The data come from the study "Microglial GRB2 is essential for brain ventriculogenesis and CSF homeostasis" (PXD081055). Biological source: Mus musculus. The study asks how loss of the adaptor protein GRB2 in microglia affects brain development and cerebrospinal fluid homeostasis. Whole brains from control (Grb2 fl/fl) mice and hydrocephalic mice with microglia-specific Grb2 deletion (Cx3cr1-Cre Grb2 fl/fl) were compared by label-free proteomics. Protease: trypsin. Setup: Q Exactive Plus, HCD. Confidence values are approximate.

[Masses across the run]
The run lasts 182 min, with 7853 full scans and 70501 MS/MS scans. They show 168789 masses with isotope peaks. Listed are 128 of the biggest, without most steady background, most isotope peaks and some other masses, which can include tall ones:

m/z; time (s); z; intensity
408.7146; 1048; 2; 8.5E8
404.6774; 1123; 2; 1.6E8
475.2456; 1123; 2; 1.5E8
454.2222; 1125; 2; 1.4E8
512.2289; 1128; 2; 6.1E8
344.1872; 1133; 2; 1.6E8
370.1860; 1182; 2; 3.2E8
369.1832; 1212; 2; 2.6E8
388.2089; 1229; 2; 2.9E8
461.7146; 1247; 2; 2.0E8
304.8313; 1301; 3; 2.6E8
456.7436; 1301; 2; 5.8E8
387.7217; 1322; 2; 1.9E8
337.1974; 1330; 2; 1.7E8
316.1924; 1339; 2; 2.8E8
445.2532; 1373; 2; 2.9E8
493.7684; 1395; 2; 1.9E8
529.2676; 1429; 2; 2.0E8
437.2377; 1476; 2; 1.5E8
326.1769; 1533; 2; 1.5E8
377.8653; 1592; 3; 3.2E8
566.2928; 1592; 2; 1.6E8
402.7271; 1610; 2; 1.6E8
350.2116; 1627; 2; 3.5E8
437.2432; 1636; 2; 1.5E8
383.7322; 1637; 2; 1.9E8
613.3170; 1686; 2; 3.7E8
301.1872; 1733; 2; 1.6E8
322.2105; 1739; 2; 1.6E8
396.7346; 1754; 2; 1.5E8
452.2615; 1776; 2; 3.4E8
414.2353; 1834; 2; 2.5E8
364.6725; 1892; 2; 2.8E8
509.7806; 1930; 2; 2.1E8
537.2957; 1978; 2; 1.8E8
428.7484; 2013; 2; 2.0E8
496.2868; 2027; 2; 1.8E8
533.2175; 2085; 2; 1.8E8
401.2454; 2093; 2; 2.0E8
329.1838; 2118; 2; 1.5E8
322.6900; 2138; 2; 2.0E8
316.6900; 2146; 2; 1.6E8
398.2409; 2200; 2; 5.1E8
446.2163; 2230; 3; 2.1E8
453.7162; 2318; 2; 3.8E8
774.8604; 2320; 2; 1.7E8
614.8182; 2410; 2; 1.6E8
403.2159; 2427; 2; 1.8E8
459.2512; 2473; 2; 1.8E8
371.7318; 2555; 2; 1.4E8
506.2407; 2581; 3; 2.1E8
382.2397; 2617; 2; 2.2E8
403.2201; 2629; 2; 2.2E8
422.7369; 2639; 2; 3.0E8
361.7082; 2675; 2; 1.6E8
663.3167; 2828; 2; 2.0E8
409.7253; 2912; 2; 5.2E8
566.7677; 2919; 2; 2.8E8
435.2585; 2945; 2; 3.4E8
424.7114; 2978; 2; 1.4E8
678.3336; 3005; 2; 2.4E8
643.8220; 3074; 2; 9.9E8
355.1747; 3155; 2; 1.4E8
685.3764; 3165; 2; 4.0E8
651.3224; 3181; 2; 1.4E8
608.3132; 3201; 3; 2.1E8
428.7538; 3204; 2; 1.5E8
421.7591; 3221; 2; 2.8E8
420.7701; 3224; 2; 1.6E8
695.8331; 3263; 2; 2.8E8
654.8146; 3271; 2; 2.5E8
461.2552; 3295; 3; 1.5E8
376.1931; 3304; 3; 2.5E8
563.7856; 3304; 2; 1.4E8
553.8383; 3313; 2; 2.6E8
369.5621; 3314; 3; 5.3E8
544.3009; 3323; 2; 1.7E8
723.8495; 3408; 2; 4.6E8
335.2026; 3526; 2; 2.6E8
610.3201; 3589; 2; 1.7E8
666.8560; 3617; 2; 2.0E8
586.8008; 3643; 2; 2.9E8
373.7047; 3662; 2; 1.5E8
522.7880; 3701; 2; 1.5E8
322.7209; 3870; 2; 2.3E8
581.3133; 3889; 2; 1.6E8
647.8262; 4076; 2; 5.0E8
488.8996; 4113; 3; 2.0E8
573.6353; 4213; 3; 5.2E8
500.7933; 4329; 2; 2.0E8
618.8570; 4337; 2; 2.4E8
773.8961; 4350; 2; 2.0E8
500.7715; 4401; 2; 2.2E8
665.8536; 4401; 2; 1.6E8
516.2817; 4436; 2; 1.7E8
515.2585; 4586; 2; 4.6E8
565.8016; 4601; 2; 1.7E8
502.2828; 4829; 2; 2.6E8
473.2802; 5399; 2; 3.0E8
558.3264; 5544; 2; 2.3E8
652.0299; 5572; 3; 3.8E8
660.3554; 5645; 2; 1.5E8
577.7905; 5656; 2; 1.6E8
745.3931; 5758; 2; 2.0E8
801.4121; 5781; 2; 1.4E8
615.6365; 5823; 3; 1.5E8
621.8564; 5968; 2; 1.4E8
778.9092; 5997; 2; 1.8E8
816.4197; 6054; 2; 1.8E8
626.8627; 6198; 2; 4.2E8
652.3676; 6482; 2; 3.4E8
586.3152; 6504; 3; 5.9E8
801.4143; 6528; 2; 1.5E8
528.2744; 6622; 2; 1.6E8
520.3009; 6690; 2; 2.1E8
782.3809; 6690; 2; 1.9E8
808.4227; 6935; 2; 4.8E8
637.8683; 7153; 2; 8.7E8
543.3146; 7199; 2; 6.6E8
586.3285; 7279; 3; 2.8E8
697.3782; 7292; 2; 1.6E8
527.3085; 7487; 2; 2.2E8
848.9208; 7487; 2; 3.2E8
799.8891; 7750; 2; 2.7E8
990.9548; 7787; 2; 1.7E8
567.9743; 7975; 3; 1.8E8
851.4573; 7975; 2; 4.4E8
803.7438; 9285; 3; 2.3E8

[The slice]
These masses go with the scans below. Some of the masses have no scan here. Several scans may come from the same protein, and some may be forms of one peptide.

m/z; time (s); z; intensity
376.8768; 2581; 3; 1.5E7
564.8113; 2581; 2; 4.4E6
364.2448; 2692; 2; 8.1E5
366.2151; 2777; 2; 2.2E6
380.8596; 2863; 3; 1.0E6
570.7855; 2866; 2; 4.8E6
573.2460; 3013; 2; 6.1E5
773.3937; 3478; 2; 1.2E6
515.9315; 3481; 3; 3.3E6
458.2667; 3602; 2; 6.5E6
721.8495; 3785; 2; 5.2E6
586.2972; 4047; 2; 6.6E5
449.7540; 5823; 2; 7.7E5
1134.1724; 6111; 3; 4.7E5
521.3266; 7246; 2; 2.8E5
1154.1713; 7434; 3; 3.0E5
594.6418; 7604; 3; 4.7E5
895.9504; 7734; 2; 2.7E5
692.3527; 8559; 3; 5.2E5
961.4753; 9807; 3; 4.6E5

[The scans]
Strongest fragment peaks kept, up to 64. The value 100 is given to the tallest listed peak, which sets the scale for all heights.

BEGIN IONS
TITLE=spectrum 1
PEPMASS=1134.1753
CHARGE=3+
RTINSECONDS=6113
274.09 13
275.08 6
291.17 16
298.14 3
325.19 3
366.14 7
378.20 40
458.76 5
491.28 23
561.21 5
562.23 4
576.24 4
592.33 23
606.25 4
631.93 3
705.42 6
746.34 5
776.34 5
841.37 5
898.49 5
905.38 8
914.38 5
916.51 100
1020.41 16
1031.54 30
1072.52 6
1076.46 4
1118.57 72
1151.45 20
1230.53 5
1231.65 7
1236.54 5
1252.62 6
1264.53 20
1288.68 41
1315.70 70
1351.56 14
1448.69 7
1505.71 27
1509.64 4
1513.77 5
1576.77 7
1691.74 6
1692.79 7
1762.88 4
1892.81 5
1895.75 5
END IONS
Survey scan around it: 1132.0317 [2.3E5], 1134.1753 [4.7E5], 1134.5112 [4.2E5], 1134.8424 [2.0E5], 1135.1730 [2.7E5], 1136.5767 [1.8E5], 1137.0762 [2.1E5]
Assignments: y3 +SGK 291.17; y4 +S 378.20; y5 +L 491.28; y6 +T 592.33; y7 +L 705.42; y9 +PN 916.51; y9^2+ 458.76; y10 +D 1031.54; y11 +S 1118.57; y12 +L 1231.65; y13 +G 1288.68; y14 +C[+57.0215] 1448.69; y15 +G 1505.71; y16 +A 1576.77; b7 776.34; b8 +E 905.38; b9 +D 1020.41; b10 +M 1151.45; b10^2+ 576.24; b11 +L 1264.53; b12 +S 1351.56; b14 +GT 1509.64; b18 1895.75; y9-18 898.49; a11 1236.54; GC[+57.0215]G internal 275.08; PNL internal 325.19
Proposed sequence: STSENKEEDMLSGTEADAGC[+57.0215]GLSDPNLTLSSGK - high

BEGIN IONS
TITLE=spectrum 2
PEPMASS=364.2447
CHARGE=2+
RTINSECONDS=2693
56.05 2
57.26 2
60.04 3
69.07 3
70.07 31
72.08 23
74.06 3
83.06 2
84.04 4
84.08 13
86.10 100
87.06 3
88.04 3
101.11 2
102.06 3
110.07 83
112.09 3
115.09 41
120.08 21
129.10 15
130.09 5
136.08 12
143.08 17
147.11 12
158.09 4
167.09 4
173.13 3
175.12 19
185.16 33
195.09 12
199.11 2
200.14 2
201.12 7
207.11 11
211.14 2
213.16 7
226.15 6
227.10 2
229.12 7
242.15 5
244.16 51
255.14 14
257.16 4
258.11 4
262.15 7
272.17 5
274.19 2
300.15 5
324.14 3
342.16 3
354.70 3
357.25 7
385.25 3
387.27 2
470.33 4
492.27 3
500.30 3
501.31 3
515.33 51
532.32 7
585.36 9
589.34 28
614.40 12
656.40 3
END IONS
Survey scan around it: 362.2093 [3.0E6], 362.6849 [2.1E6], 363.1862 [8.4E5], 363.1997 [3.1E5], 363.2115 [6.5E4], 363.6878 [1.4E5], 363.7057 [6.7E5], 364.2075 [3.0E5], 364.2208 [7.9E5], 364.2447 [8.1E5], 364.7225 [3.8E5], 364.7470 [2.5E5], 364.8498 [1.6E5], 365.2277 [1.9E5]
Assignments: y1 +R 175.12; y2 +V 274.19; y3 +I 387.27; y5 +GA 515.33; y6 +V 614.40; b2 +IV 213.16; y1-17 158.09; y2-17 257.16; a2 185.16; GAI internal 242.15; V immonium 72.08; L/I immonium 86.10; R-17 immonium 112.09
Proposed sequence: IVGAIVR - fairly high

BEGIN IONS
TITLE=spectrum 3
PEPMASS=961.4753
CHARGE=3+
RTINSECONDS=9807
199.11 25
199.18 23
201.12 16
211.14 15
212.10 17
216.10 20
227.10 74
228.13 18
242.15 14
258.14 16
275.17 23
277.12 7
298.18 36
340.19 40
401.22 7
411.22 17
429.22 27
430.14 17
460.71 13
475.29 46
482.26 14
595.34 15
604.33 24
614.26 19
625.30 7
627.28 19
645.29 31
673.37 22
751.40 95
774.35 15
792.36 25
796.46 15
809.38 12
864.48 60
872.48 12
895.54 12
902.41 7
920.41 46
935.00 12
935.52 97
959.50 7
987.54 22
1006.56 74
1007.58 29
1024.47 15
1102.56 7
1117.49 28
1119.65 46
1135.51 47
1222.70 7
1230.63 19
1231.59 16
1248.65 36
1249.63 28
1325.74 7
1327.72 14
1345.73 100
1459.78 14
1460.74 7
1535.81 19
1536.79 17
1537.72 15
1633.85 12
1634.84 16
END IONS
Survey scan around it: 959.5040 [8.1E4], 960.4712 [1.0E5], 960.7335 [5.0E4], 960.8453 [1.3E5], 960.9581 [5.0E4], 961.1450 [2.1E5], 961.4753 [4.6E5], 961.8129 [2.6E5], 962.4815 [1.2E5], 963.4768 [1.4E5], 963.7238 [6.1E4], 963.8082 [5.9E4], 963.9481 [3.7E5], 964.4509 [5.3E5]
Assignments: y2 +QK 275.17; y4 +SI 475.29; y5 +E 604.33; y6 +F 751.40; y7 +I 864.48; y8 +A 935.52; y9 +A 1006.56; y10 +L 1119.65; y12 +PE 1345.73; y12^2+ 673.37; y15 +SSN[+0.9840] 1634.84; b3 +SPL 298.18; b4 +M 429.22; b6 +SE 645.29; b7 +F 792.36; b8 +Q 920.41; b10 +SQ 1135.51; y2-17 258.14; y12-18 1327.72; b6-18 627.28; b7-18 774.35; b8-18 902.41; b10-18 1117.49; a4 401.22; PE-28 internal 199.11; IS internal 201.12; PL internal 211.14; QS internal 216.10; PE internal 227.10; QI internal 242.15; EF internal 277.12; PEL internal 340.19; PELAA internal 482.26; PELAAI internal 595.34
Proposed sequence: SPLMSEFQSQISSN[+0.9840]PELAAIFESIQK - low or SPLMSEFQSQISSNPELAAIFESIQK selected as M+1 - very low
A deamidated peptide is hard to tell from a heavier isotope of the unmodified one.

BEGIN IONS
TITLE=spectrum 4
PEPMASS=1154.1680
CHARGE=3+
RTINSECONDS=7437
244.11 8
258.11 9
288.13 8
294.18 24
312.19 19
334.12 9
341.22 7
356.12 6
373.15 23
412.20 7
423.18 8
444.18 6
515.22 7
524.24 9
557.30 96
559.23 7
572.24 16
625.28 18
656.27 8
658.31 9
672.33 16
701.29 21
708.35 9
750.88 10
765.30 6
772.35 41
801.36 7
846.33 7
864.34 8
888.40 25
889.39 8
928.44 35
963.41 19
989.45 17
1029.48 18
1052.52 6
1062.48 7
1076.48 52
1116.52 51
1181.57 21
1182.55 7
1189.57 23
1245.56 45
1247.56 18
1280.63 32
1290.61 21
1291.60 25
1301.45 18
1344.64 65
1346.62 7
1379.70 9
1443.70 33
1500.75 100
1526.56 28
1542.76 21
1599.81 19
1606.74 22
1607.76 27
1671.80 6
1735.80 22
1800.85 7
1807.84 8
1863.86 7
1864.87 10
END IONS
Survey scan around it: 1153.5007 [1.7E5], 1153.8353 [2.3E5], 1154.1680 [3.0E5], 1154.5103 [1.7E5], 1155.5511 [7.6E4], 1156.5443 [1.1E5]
Assignments: y5 557.30; y6 +D 672.33; y7 +E 801.36; y8 +S 888.40; y9 +T 989.45; y10 +S 1076.48; y11 +I 1189.57; y12 +T 1290.61; y14 +PI 1500.75; y14^2+ 750.88; y15 +V 1599.81; b12 1301.45; b14 +PQ 1526.56; b7-18 765.30; PIT-18 internal 294.18; PIT internal 312.19; PQW internal 412.20; PQWM[+15.9949] internal 559.23
Proposed sequence: FC[+57.0215]ASGPYGGEDC[+57.0215]PQWM[+15.9949]VPITISTSEDPNQAK selected as M+2 - medium or FC[+57.0215]ASGPYGGEDC[+57.0215]PQ[+0.9840]WM[+15.9949]VPITISTSEDPNQAK selected as M+1 - very low
A deamidated peptide is hard to tell from a heavier isotope of the unmodified one.

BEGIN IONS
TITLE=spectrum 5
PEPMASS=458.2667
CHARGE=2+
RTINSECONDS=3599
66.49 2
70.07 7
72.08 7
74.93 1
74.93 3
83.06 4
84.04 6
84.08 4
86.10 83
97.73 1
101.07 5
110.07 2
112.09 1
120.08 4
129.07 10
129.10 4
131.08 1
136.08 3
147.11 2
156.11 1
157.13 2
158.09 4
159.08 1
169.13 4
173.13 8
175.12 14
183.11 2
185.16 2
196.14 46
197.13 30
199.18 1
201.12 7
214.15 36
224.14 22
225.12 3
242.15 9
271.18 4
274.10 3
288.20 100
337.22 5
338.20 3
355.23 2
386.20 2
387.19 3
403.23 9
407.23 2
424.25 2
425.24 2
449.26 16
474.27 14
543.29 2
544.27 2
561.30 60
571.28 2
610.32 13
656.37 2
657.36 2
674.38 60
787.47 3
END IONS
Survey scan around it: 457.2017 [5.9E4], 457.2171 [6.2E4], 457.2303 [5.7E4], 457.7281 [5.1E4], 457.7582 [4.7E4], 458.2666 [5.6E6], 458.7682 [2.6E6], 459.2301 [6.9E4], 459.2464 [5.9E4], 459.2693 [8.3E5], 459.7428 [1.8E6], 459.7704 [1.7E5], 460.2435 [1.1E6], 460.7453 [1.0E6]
Assignments: y1 +R 175.12; y2 +L 288.20; y3 +D 403.23; y4 +A 474.27; y5 +S 561.30; y6 +L 674.38; y7 +I 787.47; b2 +QI 242.15; b3 +L 355.23; y1-17 158.09; y2-17 271.18; y3-17 386.20; y5-18 543.29; y5-17 544.27; y6-18 656.37; y6-17 657.36; b2-18 224.14; b2-17 225.12; b3-18 337.22; b3-17 338.20; b4-18 424.25; b4-17 425.24; b6-18 610.32; a1 101.07; a2 214.15; prec-18^2+ 449.26; SA-28 internal 131.08; SA internal 159.08; LS-28 internal 173.13; LS-18 internal 183.11; LS internal 201.12; SAD internal 274.10; LSAD internal 387.19; Q-17 immonium 84.04; L/I immonium 86.10; R-17 immonium 112.09
Proposed sequence: QILSADLR - high

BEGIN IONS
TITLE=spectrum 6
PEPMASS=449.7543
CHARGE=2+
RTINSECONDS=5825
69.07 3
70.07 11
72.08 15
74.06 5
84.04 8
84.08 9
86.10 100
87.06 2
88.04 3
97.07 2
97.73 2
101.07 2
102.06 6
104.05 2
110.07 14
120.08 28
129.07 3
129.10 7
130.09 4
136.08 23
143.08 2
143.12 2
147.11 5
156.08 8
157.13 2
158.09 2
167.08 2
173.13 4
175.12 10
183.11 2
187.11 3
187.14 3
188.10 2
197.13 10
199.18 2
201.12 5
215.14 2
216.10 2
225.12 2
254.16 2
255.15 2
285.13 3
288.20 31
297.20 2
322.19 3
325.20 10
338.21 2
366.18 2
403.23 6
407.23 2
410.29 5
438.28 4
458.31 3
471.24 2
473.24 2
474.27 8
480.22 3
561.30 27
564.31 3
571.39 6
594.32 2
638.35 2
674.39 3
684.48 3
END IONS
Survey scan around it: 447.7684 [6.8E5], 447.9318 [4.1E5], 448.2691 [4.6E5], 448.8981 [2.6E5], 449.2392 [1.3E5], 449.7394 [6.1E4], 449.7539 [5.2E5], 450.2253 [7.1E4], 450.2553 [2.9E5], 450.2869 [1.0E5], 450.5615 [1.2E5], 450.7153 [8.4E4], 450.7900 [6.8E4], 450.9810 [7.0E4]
Against scan 5, this peptide measures about 17.02 Da lighter. Shared peaks include scan 5's y1, y2, y3, y4, y5 and y6. Moved by the same mass: scan 5's b2 to 225.12, b3 to 338.21.
Assignments: y1 +R 175.12; y2 +L 288.20; y3 +D 403.23; y4 +A 474.27; y5 +S 561.30; y6 +L 674.39; b2 +[-17.0265]-QI 225.12; b3 +L 338.21; y1-17 158.09; b4-18 407.23; a1 84.04; a2 197.13; LS-28 internal 173.13; LS-18 internal 183.11; LS internal 201.12; L/I immonium 86.10; D immonium 88.04; Q immonium 101.07
Proposed sequence: [-17.0265]-QILSADLR - high

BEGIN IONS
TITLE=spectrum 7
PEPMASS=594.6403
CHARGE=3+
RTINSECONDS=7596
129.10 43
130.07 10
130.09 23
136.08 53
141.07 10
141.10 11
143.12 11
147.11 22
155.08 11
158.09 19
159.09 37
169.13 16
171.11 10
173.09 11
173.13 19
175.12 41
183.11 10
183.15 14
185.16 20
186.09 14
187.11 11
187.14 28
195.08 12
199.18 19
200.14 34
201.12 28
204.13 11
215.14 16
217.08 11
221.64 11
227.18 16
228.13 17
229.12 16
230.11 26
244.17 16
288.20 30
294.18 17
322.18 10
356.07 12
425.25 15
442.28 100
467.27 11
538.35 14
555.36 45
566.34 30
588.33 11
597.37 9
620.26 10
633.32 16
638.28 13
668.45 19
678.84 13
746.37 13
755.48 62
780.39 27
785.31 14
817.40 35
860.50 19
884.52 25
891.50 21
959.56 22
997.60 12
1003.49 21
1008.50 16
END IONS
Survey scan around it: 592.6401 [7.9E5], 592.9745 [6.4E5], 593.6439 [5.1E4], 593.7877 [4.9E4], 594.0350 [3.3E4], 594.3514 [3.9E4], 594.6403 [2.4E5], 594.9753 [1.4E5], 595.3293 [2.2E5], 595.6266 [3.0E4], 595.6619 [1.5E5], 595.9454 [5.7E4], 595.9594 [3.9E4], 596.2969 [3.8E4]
Assignments: y1 +R 175.12; y2 +I 288.20; y4 +PG 442.28; y4^2+ 221.64; y5 +L 555.36; y6 +L 668.45; y7 +S 755.48; y8 +E 884.52; y9 +L 997.60; b2 +TQ 230.11; b6 638.28; b7 +M[+15.9949] 785.31; y1-17 158.09; y4-17 425.25; b6-18 620.26; Y immonium 136.08
Proposed sequence: TQYSSAM[+15.9949]LESLLPGIR - high

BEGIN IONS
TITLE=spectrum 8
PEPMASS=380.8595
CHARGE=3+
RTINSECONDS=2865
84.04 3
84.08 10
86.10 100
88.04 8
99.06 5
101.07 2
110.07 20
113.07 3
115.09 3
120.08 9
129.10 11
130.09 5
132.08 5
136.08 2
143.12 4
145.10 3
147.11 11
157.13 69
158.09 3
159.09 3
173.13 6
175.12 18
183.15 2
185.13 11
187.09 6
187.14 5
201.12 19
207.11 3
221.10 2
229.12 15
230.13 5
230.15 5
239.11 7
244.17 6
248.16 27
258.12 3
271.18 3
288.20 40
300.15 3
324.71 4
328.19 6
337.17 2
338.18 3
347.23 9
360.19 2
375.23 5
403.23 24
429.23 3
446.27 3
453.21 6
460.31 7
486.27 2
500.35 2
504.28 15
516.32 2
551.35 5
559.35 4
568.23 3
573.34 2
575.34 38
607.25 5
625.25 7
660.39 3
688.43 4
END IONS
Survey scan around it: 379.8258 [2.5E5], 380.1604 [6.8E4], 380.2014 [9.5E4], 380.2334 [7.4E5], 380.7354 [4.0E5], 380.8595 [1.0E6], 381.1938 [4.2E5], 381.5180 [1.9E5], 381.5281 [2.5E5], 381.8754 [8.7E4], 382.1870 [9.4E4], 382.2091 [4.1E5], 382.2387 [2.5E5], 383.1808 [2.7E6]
Assignments: y1 +R 175.12; y2 +I 288.20; y3 +D 403.23; y4 +L 516.32; y5 +G 573.34; b2 +HT 239.11; b3 +V 338.18; b4 +D 453.21; b5 +D 568.23; b6 +G 625.25; y1-17 158.09; y2-17 271.18; b2-18 221.10; b6-18 607.25; L/I immonium 86.10; D immonium 88.04; H immonium 110.07
Proposed sequence: HTVDDGLDIR - high

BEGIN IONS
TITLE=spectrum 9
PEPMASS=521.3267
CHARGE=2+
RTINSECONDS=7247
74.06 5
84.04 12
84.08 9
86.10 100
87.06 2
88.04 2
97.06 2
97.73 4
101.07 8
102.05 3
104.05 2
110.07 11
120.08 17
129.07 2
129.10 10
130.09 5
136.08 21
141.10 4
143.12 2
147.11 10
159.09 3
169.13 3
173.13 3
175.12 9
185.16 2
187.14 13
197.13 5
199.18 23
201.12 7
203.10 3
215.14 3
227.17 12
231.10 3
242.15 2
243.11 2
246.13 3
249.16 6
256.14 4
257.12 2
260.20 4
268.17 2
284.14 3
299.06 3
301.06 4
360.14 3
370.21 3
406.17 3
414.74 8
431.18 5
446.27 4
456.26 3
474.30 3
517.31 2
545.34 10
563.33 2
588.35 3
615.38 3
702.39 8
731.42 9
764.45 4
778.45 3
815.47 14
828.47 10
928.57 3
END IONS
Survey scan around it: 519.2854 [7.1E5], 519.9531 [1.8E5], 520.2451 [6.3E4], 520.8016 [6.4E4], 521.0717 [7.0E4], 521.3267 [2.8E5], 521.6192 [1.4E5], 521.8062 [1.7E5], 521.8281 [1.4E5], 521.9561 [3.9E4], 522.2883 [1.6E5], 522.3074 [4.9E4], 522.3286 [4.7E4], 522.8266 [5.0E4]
Assignments: y1 +K 147.11; y2 +L 260.20; y3 +W 446.27; y4 +A 517.31; y5 +A 588.35; y6 +N 702.39; y7 +L 815.47; b2 +IL 227.17; y1-18 129.10; y1-17 130.09; b7-18 764.45; a2 199.18; NAA internal 257.12; LNAA internal 370.21; K-17 immonium 84.08; L/I immonium 86.10; N immonium 87.06; W immonium 159.09
Proposed sequence: ILLNAAWLK - high

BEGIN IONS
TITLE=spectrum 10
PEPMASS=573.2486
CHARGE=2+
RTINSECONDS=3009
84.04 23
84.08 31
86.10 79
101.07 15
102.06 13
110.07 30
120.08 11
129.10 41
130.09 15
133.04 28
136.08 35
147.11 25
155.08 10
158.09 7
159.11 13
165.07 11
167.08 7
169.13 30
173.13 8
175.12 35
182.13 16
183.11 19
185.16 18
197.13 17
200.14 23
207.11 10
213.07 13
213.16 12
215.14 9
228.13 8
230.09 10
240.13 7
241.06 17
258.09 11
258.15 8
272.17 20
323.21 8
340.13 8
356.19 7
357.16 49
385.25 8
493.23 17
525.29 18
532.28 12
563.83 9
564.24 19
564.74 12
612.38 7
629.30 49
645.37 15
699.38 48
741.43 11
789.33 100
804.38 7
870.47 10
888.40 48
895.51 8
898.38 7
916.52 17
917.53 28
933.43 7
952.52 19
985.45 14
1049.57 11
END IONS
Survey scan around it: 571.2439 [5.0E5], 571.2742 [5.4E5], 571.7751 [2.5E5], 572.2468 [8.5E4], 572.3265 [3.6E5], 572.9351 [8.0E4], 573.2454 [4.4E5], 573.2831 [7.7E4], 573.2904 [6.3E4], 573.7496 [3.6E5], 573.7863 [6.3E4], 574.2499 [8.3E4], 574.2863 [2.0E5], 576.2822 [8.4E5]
Assignments: y1 +R 175.12; y5 629.30; y6 +C[+57.0215] 789.33; y7 +V 888.40; y8 +P 985.45; y8^2+ 493.23; b2 +C[+57.0215]P 258.09; b3 +V 357.16; y1-17 158.09; a1 133.04; a2 230.09; prec-18^2+ 564.24; prec-17^2+ 564.74; F immonium 120.08; Y immonium 136.08
Proposed sequence: C[+57.0215]PVC[+57.0215]GSFYR - high

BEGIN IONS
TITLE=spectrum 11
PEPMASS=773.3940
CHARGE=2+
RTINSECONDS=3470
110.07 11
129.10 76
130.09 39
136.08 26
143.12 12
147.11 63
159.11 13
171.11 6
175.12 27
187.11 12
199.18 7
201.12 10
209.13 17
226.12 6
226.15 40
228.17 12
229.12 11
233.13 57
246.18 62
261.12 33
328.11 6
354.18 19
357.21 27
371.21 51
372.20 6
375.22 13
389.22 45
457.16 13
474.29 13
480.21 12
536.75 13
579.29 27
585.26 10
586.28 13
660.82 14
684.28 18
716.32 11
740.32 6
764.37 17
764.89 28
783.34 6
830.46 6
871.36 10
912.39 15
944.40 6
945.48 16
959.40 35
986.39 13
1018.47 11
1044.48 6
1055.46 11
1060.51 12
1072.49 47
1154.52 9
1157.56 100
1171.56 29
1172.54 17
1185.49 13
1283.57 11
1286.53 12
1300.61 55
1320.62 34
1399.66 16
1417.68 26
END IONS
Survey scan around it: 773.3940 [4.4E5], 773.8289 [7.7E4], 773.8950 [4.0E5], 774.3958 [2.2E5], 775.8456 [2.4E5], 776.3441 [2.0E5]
Assignments: y1 +K 147.11; y2 +V 246.18; y3 +E 375.22; y4 +V 474.29; y7 +ENL 830.46; y8 +D 945.48; y9 +D 1060.51; y10 +P 1157.56; y10^2+ 579.29; y11 +Y 1320.62; y11^2+ 660.82; y12 +P 1417.68; b2 +KP 226.15; b3 +Y 389.22; b6 +PDD 716.32; b8 +EN 959.40; b8^2+ 480.21; b9 +L 1072.49; b9^2+ 536.75; b10 +V 1171.56; b10^2+ 586.28; b11 +E 1300.61; b12 +V 1399.66; y1-18 129.10; y1-17 130.09; y2-18 228.17; y3-18 357.21; b2-17 209.13; b3-18 371.21; b9-17 1055.46; b10-17 1154.52; b11-17 1283.57; VE-28 internal 201.12; VE internal 229.12; PY-28 internal 233.13; PY internal 261.12; PDD internal 328.11; PDDE internal 457.16; PDDENL internal 684.28; Y immonium 136.08
Proposed sequence: KPYPDDENLVEVK - high

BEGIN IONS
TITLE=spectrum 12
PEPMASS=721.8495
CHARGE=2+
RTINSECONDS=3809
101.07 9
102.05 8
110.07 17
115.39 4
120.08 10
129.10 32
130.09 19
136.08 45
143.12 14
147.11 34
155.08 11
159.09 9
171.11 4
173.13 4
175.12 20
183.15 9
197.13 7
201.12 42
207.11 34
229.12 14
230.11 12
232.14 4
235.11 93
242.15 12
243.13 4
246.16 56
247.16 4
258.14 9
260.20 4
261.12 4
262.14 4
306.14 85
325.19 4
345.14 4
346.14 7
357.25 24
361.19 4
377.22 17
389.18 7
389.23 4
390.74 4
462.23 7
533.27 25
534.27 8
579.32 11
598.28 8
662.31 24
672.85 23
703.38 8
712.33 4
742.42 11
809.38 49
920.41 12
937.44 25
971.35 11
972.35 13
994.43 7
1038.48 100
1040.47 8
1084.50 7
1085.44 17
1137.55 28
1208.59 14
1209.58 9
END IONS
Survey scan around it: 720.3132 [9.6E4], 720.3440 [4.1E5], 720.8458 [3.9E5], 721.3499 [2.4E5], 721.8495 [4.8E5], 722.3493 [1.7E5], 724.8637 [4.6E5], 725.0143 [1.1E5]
Assignments: y1 +R 175.12; y2 +A 246.16; y3 +D 361.19; y4 +T 462.23; y5 +A 533.27; y6 +E 662.31; y7 +F 809.38; y8 +Q 937.44; y9 +T 1038.48; y10 +V 1137.55; y11 +A 1208.59; b2 +YA 235.11; b3 +A 306.14; y8-17 920.41; a2 207.11; AV-28 internal 143.12; AV internal 171.11; VT-28 internal 173.13; VT internal 201.12; TQ internal 230.11; AAV internal 242.15; Q immonium 101.07; E immonium 102.05; F immonium 120.08; Y immonium 136.08
Proposed sequence: YAAVTQFEATDAR - high

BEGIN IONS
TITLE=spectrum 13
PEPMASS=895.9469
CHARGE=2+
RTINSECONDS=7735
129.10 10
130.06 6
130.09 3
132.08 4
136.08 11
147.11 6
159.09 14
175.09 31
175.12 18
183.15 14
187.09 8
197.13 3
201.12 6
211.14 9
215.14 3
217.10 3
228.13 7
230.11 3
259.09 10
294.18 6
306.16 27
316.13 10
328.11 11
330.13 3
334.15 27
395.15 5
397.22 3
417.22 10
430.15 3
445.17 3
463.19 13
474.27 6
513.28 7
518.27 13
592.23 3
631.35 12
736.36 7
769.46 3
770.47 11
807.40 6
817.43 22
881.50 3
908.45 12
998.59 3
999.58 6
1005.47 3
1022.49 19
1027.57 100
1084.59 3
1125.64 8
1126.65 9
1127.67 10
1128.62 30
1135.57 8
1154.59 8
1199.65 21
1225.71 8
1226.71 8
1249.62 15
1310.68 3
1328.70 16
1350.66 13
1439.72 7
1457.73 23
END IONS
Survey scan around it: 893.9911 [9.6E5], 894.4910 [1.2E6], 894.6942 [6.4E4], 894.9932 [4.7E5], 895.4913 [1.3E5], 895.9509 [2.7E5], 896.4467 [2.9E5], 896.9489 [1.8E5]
Assignments: y1 +R 175.12; y3 +NQ 417.22; y4 +T 518.27; y5 +I 631.35; y6 +W 817.43; y8 +PI 1027.57; y9 +T 1128.62; y10 +A 1199.65; y11 +E 1328.70; y12 +E 1457.73; b2 +FW 334.15; b3 +E 463.19; b4 +E 592.23; y11-18 1310.68; y12-18 1439.72; a2 306.16; PI-28 internal 183.15; IT-18 internal 197.13; PI internal 211.14; IT internal 215.14; EE internal 259.09; WE internal 316.13; EEA internal 330.13; PIW internal 397.22; WEE internal 445.17; W immonium 159.09
Proposed sequence: FWEEATPIWITNQR - high

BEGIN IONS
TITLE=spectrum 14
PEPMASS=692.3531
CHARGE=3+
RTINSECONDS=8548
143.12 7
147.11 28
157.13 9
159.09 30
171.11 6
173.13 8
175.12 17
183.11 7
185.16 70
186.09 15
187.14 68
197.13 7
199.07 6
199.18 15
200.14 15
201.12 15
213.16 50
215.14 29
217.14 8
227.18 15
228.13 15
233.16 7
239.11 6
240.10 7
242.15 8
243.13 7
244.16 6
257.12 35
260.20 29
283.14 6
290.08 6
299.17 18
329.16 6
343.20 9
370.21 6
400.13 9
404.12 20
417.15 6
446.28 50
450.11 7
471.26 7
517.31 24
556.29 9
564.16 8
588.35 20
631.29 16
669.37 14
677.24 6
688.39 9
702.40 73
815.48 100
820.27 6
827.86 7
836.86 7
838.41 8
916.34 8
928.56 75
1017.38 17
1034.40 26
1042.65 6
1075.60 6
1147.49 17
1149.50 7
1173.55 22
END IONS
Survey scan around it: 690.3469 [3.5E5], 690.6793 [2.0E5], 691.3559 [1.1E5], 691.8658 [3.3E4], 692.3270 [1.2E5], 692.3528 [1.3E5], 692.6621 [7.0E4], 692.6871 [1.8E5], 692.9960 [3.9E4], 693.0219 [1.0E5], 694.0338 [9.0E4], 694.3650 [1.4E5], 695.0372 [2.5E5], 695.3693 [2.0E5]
Relative to scan 9, this peptide measures about 1033.40 Da heavier. Shared peaks include that scan's y1, y2, y3, y4, y5, y6 and y7.
Assignments: y1 +K 147.11; y2 +L 260.20; y3 +W 446.28; y4 +A 517.31; y5 +A 588.35; y6 +N 702.40; y7 +L 815.48; y8 +L 928.56; b2 +TI 215.14; b3 +Q 343.20; b4 +Q 471.26; b5 +C[+57.0215] 631.29; b8 +C[+57.0215]EN 1034.40; b9 +I 1147.49; b2-18 197.13; b8-17 1017.38; a2 187.14; NA internal 186.09; IL-28 internal 199.18; NI-28 internal 200.14; IL internal 227.18; NI internal 228.13; IQ internal 242.15; QQ internal 257.12; C[+57.0215]E internal 290.08; LNA internal 299.17; IQQ internal 370.21; C[+57.0215]EN internal 404.12; QQC[+57.0215] internal 417.15; C[+57.0215]C[+57.0215]E internal 450.11; C[+57.0215]C[+57.0215]EN internal 564.16; W immonium 159.09
Proposed sequence: TIQQC[+57.0215]C[+57.0215]ENILLNAAWLK - high

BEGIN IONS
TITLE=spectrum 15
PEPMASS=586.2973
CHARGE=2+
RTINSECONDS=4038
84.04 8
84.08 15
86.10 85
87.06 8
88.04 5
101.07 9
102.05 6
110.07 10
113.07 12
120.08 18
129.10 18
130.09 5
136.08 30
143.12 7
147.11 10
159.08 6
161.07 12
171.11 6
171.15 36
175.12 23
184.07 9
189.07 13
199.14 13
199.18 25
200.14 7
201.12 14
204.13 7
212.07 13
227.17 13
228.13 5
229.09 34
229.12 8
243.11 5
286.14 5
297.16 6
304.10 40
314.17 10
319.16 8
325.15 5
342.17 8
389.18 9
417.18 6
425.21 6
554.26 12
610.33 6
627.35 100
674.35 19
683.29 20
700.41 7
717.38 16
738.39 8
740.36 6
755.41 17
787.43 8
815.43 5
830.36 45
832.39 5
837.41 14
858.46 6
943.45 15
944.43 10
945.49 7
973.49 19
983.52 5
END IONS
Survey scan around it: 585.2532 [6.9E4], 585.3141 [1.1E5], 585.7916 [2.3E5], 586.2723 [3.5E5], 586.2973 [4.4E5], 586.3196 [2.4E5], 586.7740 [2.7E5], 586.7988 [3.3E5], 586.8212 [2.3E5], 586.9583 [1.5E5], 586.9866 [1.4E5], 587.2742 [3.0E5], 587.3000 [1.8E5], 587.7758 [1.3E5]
Assignments: y1 +R 175.12; y6 627.35; y7 +Q 755.41; y9 +DL 983.52; b2 +GM 189.07; b3 +D 304.10; b4 +L 417.18; y6-17 610.33; y7-17 738.39; a2 161.07; a4 389.18; GNA internal 243.11; Q-17 immonium 84.04; L/I immonium 86.10; N immonium 87.06; D immonium 88.04; Q immonium 101.07
Proposed sequence: GMDLQPGNALR - high
Probably co-isolated: NNIFEESYR, 2+, precursor 586.27. Ions: b2 229.09; b3 342.17; y3 425.21; y4 554.26; y5 683.29; y6 830.36; y7 943.45

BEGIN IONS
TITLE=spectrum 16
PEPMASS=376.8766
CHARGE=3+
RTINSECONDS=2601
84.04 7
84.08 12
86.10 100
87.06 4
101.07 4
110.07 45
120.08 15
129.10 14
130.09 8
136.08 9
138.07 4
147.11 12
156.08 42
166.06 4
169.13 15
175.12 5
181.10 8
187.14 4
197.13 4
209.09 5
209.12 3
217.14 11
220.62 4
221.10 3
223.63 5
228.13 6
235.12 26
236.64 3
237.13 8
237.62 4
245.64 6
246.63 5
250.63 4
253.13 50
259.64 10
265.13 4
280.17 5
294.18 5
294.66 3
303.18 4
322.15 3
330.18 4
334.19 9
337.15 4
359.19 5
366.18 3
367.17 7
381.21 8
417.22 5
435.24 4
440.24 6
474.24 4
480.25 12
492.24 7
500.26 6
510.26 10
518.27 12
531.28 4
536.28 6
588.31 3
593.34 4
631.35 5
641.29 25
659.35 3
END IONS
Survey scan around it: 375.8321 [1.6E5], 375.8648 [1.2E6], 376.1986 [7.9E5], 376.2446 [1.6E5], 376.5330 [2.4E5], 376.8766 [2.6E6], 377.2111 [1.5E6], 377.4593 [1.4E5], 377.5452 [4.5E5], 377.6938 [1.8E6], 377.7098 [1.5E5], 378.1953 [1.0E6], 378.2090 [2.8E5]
Compared with scan 13, this peptide measures about 662.27 Da lighter. The peaks in common include that scan's y1, y3, y4 and y5.
Assignments: y1 +R 175.12; y2 +Q 303.18; y3 +N 417.22; y3^2+ 209.12; y4 +T 518.27; y4^2+ 259.64; y5 +I 631.35; y4-18 500.26; y4-18^2+ 250.63; b2-18 181.10; b3-18 294.18; b4-18 480.25; b5-18 593.34; Q-17 immonium 84.04; L/I immonium 86.10; N immonium 87.06; Q immonium 101.07
Proposed sequence: TPIWITNQR - high

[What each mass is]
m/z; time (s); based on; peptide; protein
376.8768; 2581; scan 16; TPIWITNQR; Enpp5
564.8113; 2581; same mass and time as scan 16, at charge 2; TPIWITNQR; Enpp5
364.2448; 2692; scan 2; IVGAIVR; Lrrc47
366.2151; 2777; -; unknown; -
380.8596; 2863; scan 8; HTVDDGLDIR; Cand1
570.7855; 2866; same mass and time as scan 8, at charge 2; HTVDDGLDIR; Cand1
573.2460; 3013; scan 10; C[+57.0215]PVC[+57.0215]GSFYR; Trim9
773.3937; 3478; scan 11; KPYPDDENLVEVK; Npepps
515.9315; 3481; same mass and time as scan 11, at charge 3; KPYPDDENLVEVK; Npepps
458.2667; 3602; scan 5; QILSADLR; Npepps
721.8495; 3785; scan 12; YAAVTQFEATDAR; Npepps
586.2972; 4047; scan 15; GMDLQPGNALR; Lrrc47
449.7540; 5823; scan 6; [-17.0265]-QILSADLR; Npepps
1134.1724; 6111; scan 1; STSENKEEDMLSGTEADAGC[+57.0215]GLSDPNLTLSSGK; Lrrc47
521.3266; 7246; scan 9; ILLNAAWLK; Npepps
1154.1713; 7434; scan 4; FC[+57.0215]ASGPYGGEDC[+57.0215]PQWM[+15.9949]VPITISTSEDPNQAK selected as M+2 (uncertain); Npepps
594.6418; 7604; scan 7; TQYSSAM[+15.9949]LESLLPGIR; Npepps
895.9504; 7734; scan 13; FWEEATPIWITNQR; Enpp5
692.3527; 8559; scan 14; TIQQC[+57.0215]C[+57.0215]ENILLNAAWLK; Npepps
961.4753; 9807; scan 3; SPLMSEFQSQISSN[+0.9840]PELAAIFESIQK (only a guess); Cand1, if the peptide is right

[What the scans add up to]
- Scans 1, 2 and 15: 3 peptides of Leucine-rich repeat-containing protein 47 (Lrrc47, Q505F5). These scans cover residues 335-352 and 508-540 of its 581 residues.
- Scans 4, 5, 6, 7, 9, 11, 12 and 14: 7 peptides of Puromycin-sensitive aminopeptidase (Npepps, Q11011). These scans cover residues 174-186, 223-235, 527-557, 592-607, 738-745 and 884-900 of its 920 residues.
- Scans 13 and 16: 2 peptides of Ectonucleotide pyrophosphatase/phosphodiesterase family member 5 (Enpp5, Q9EQG7). These scans cover residues 116-129 of its 477 residues.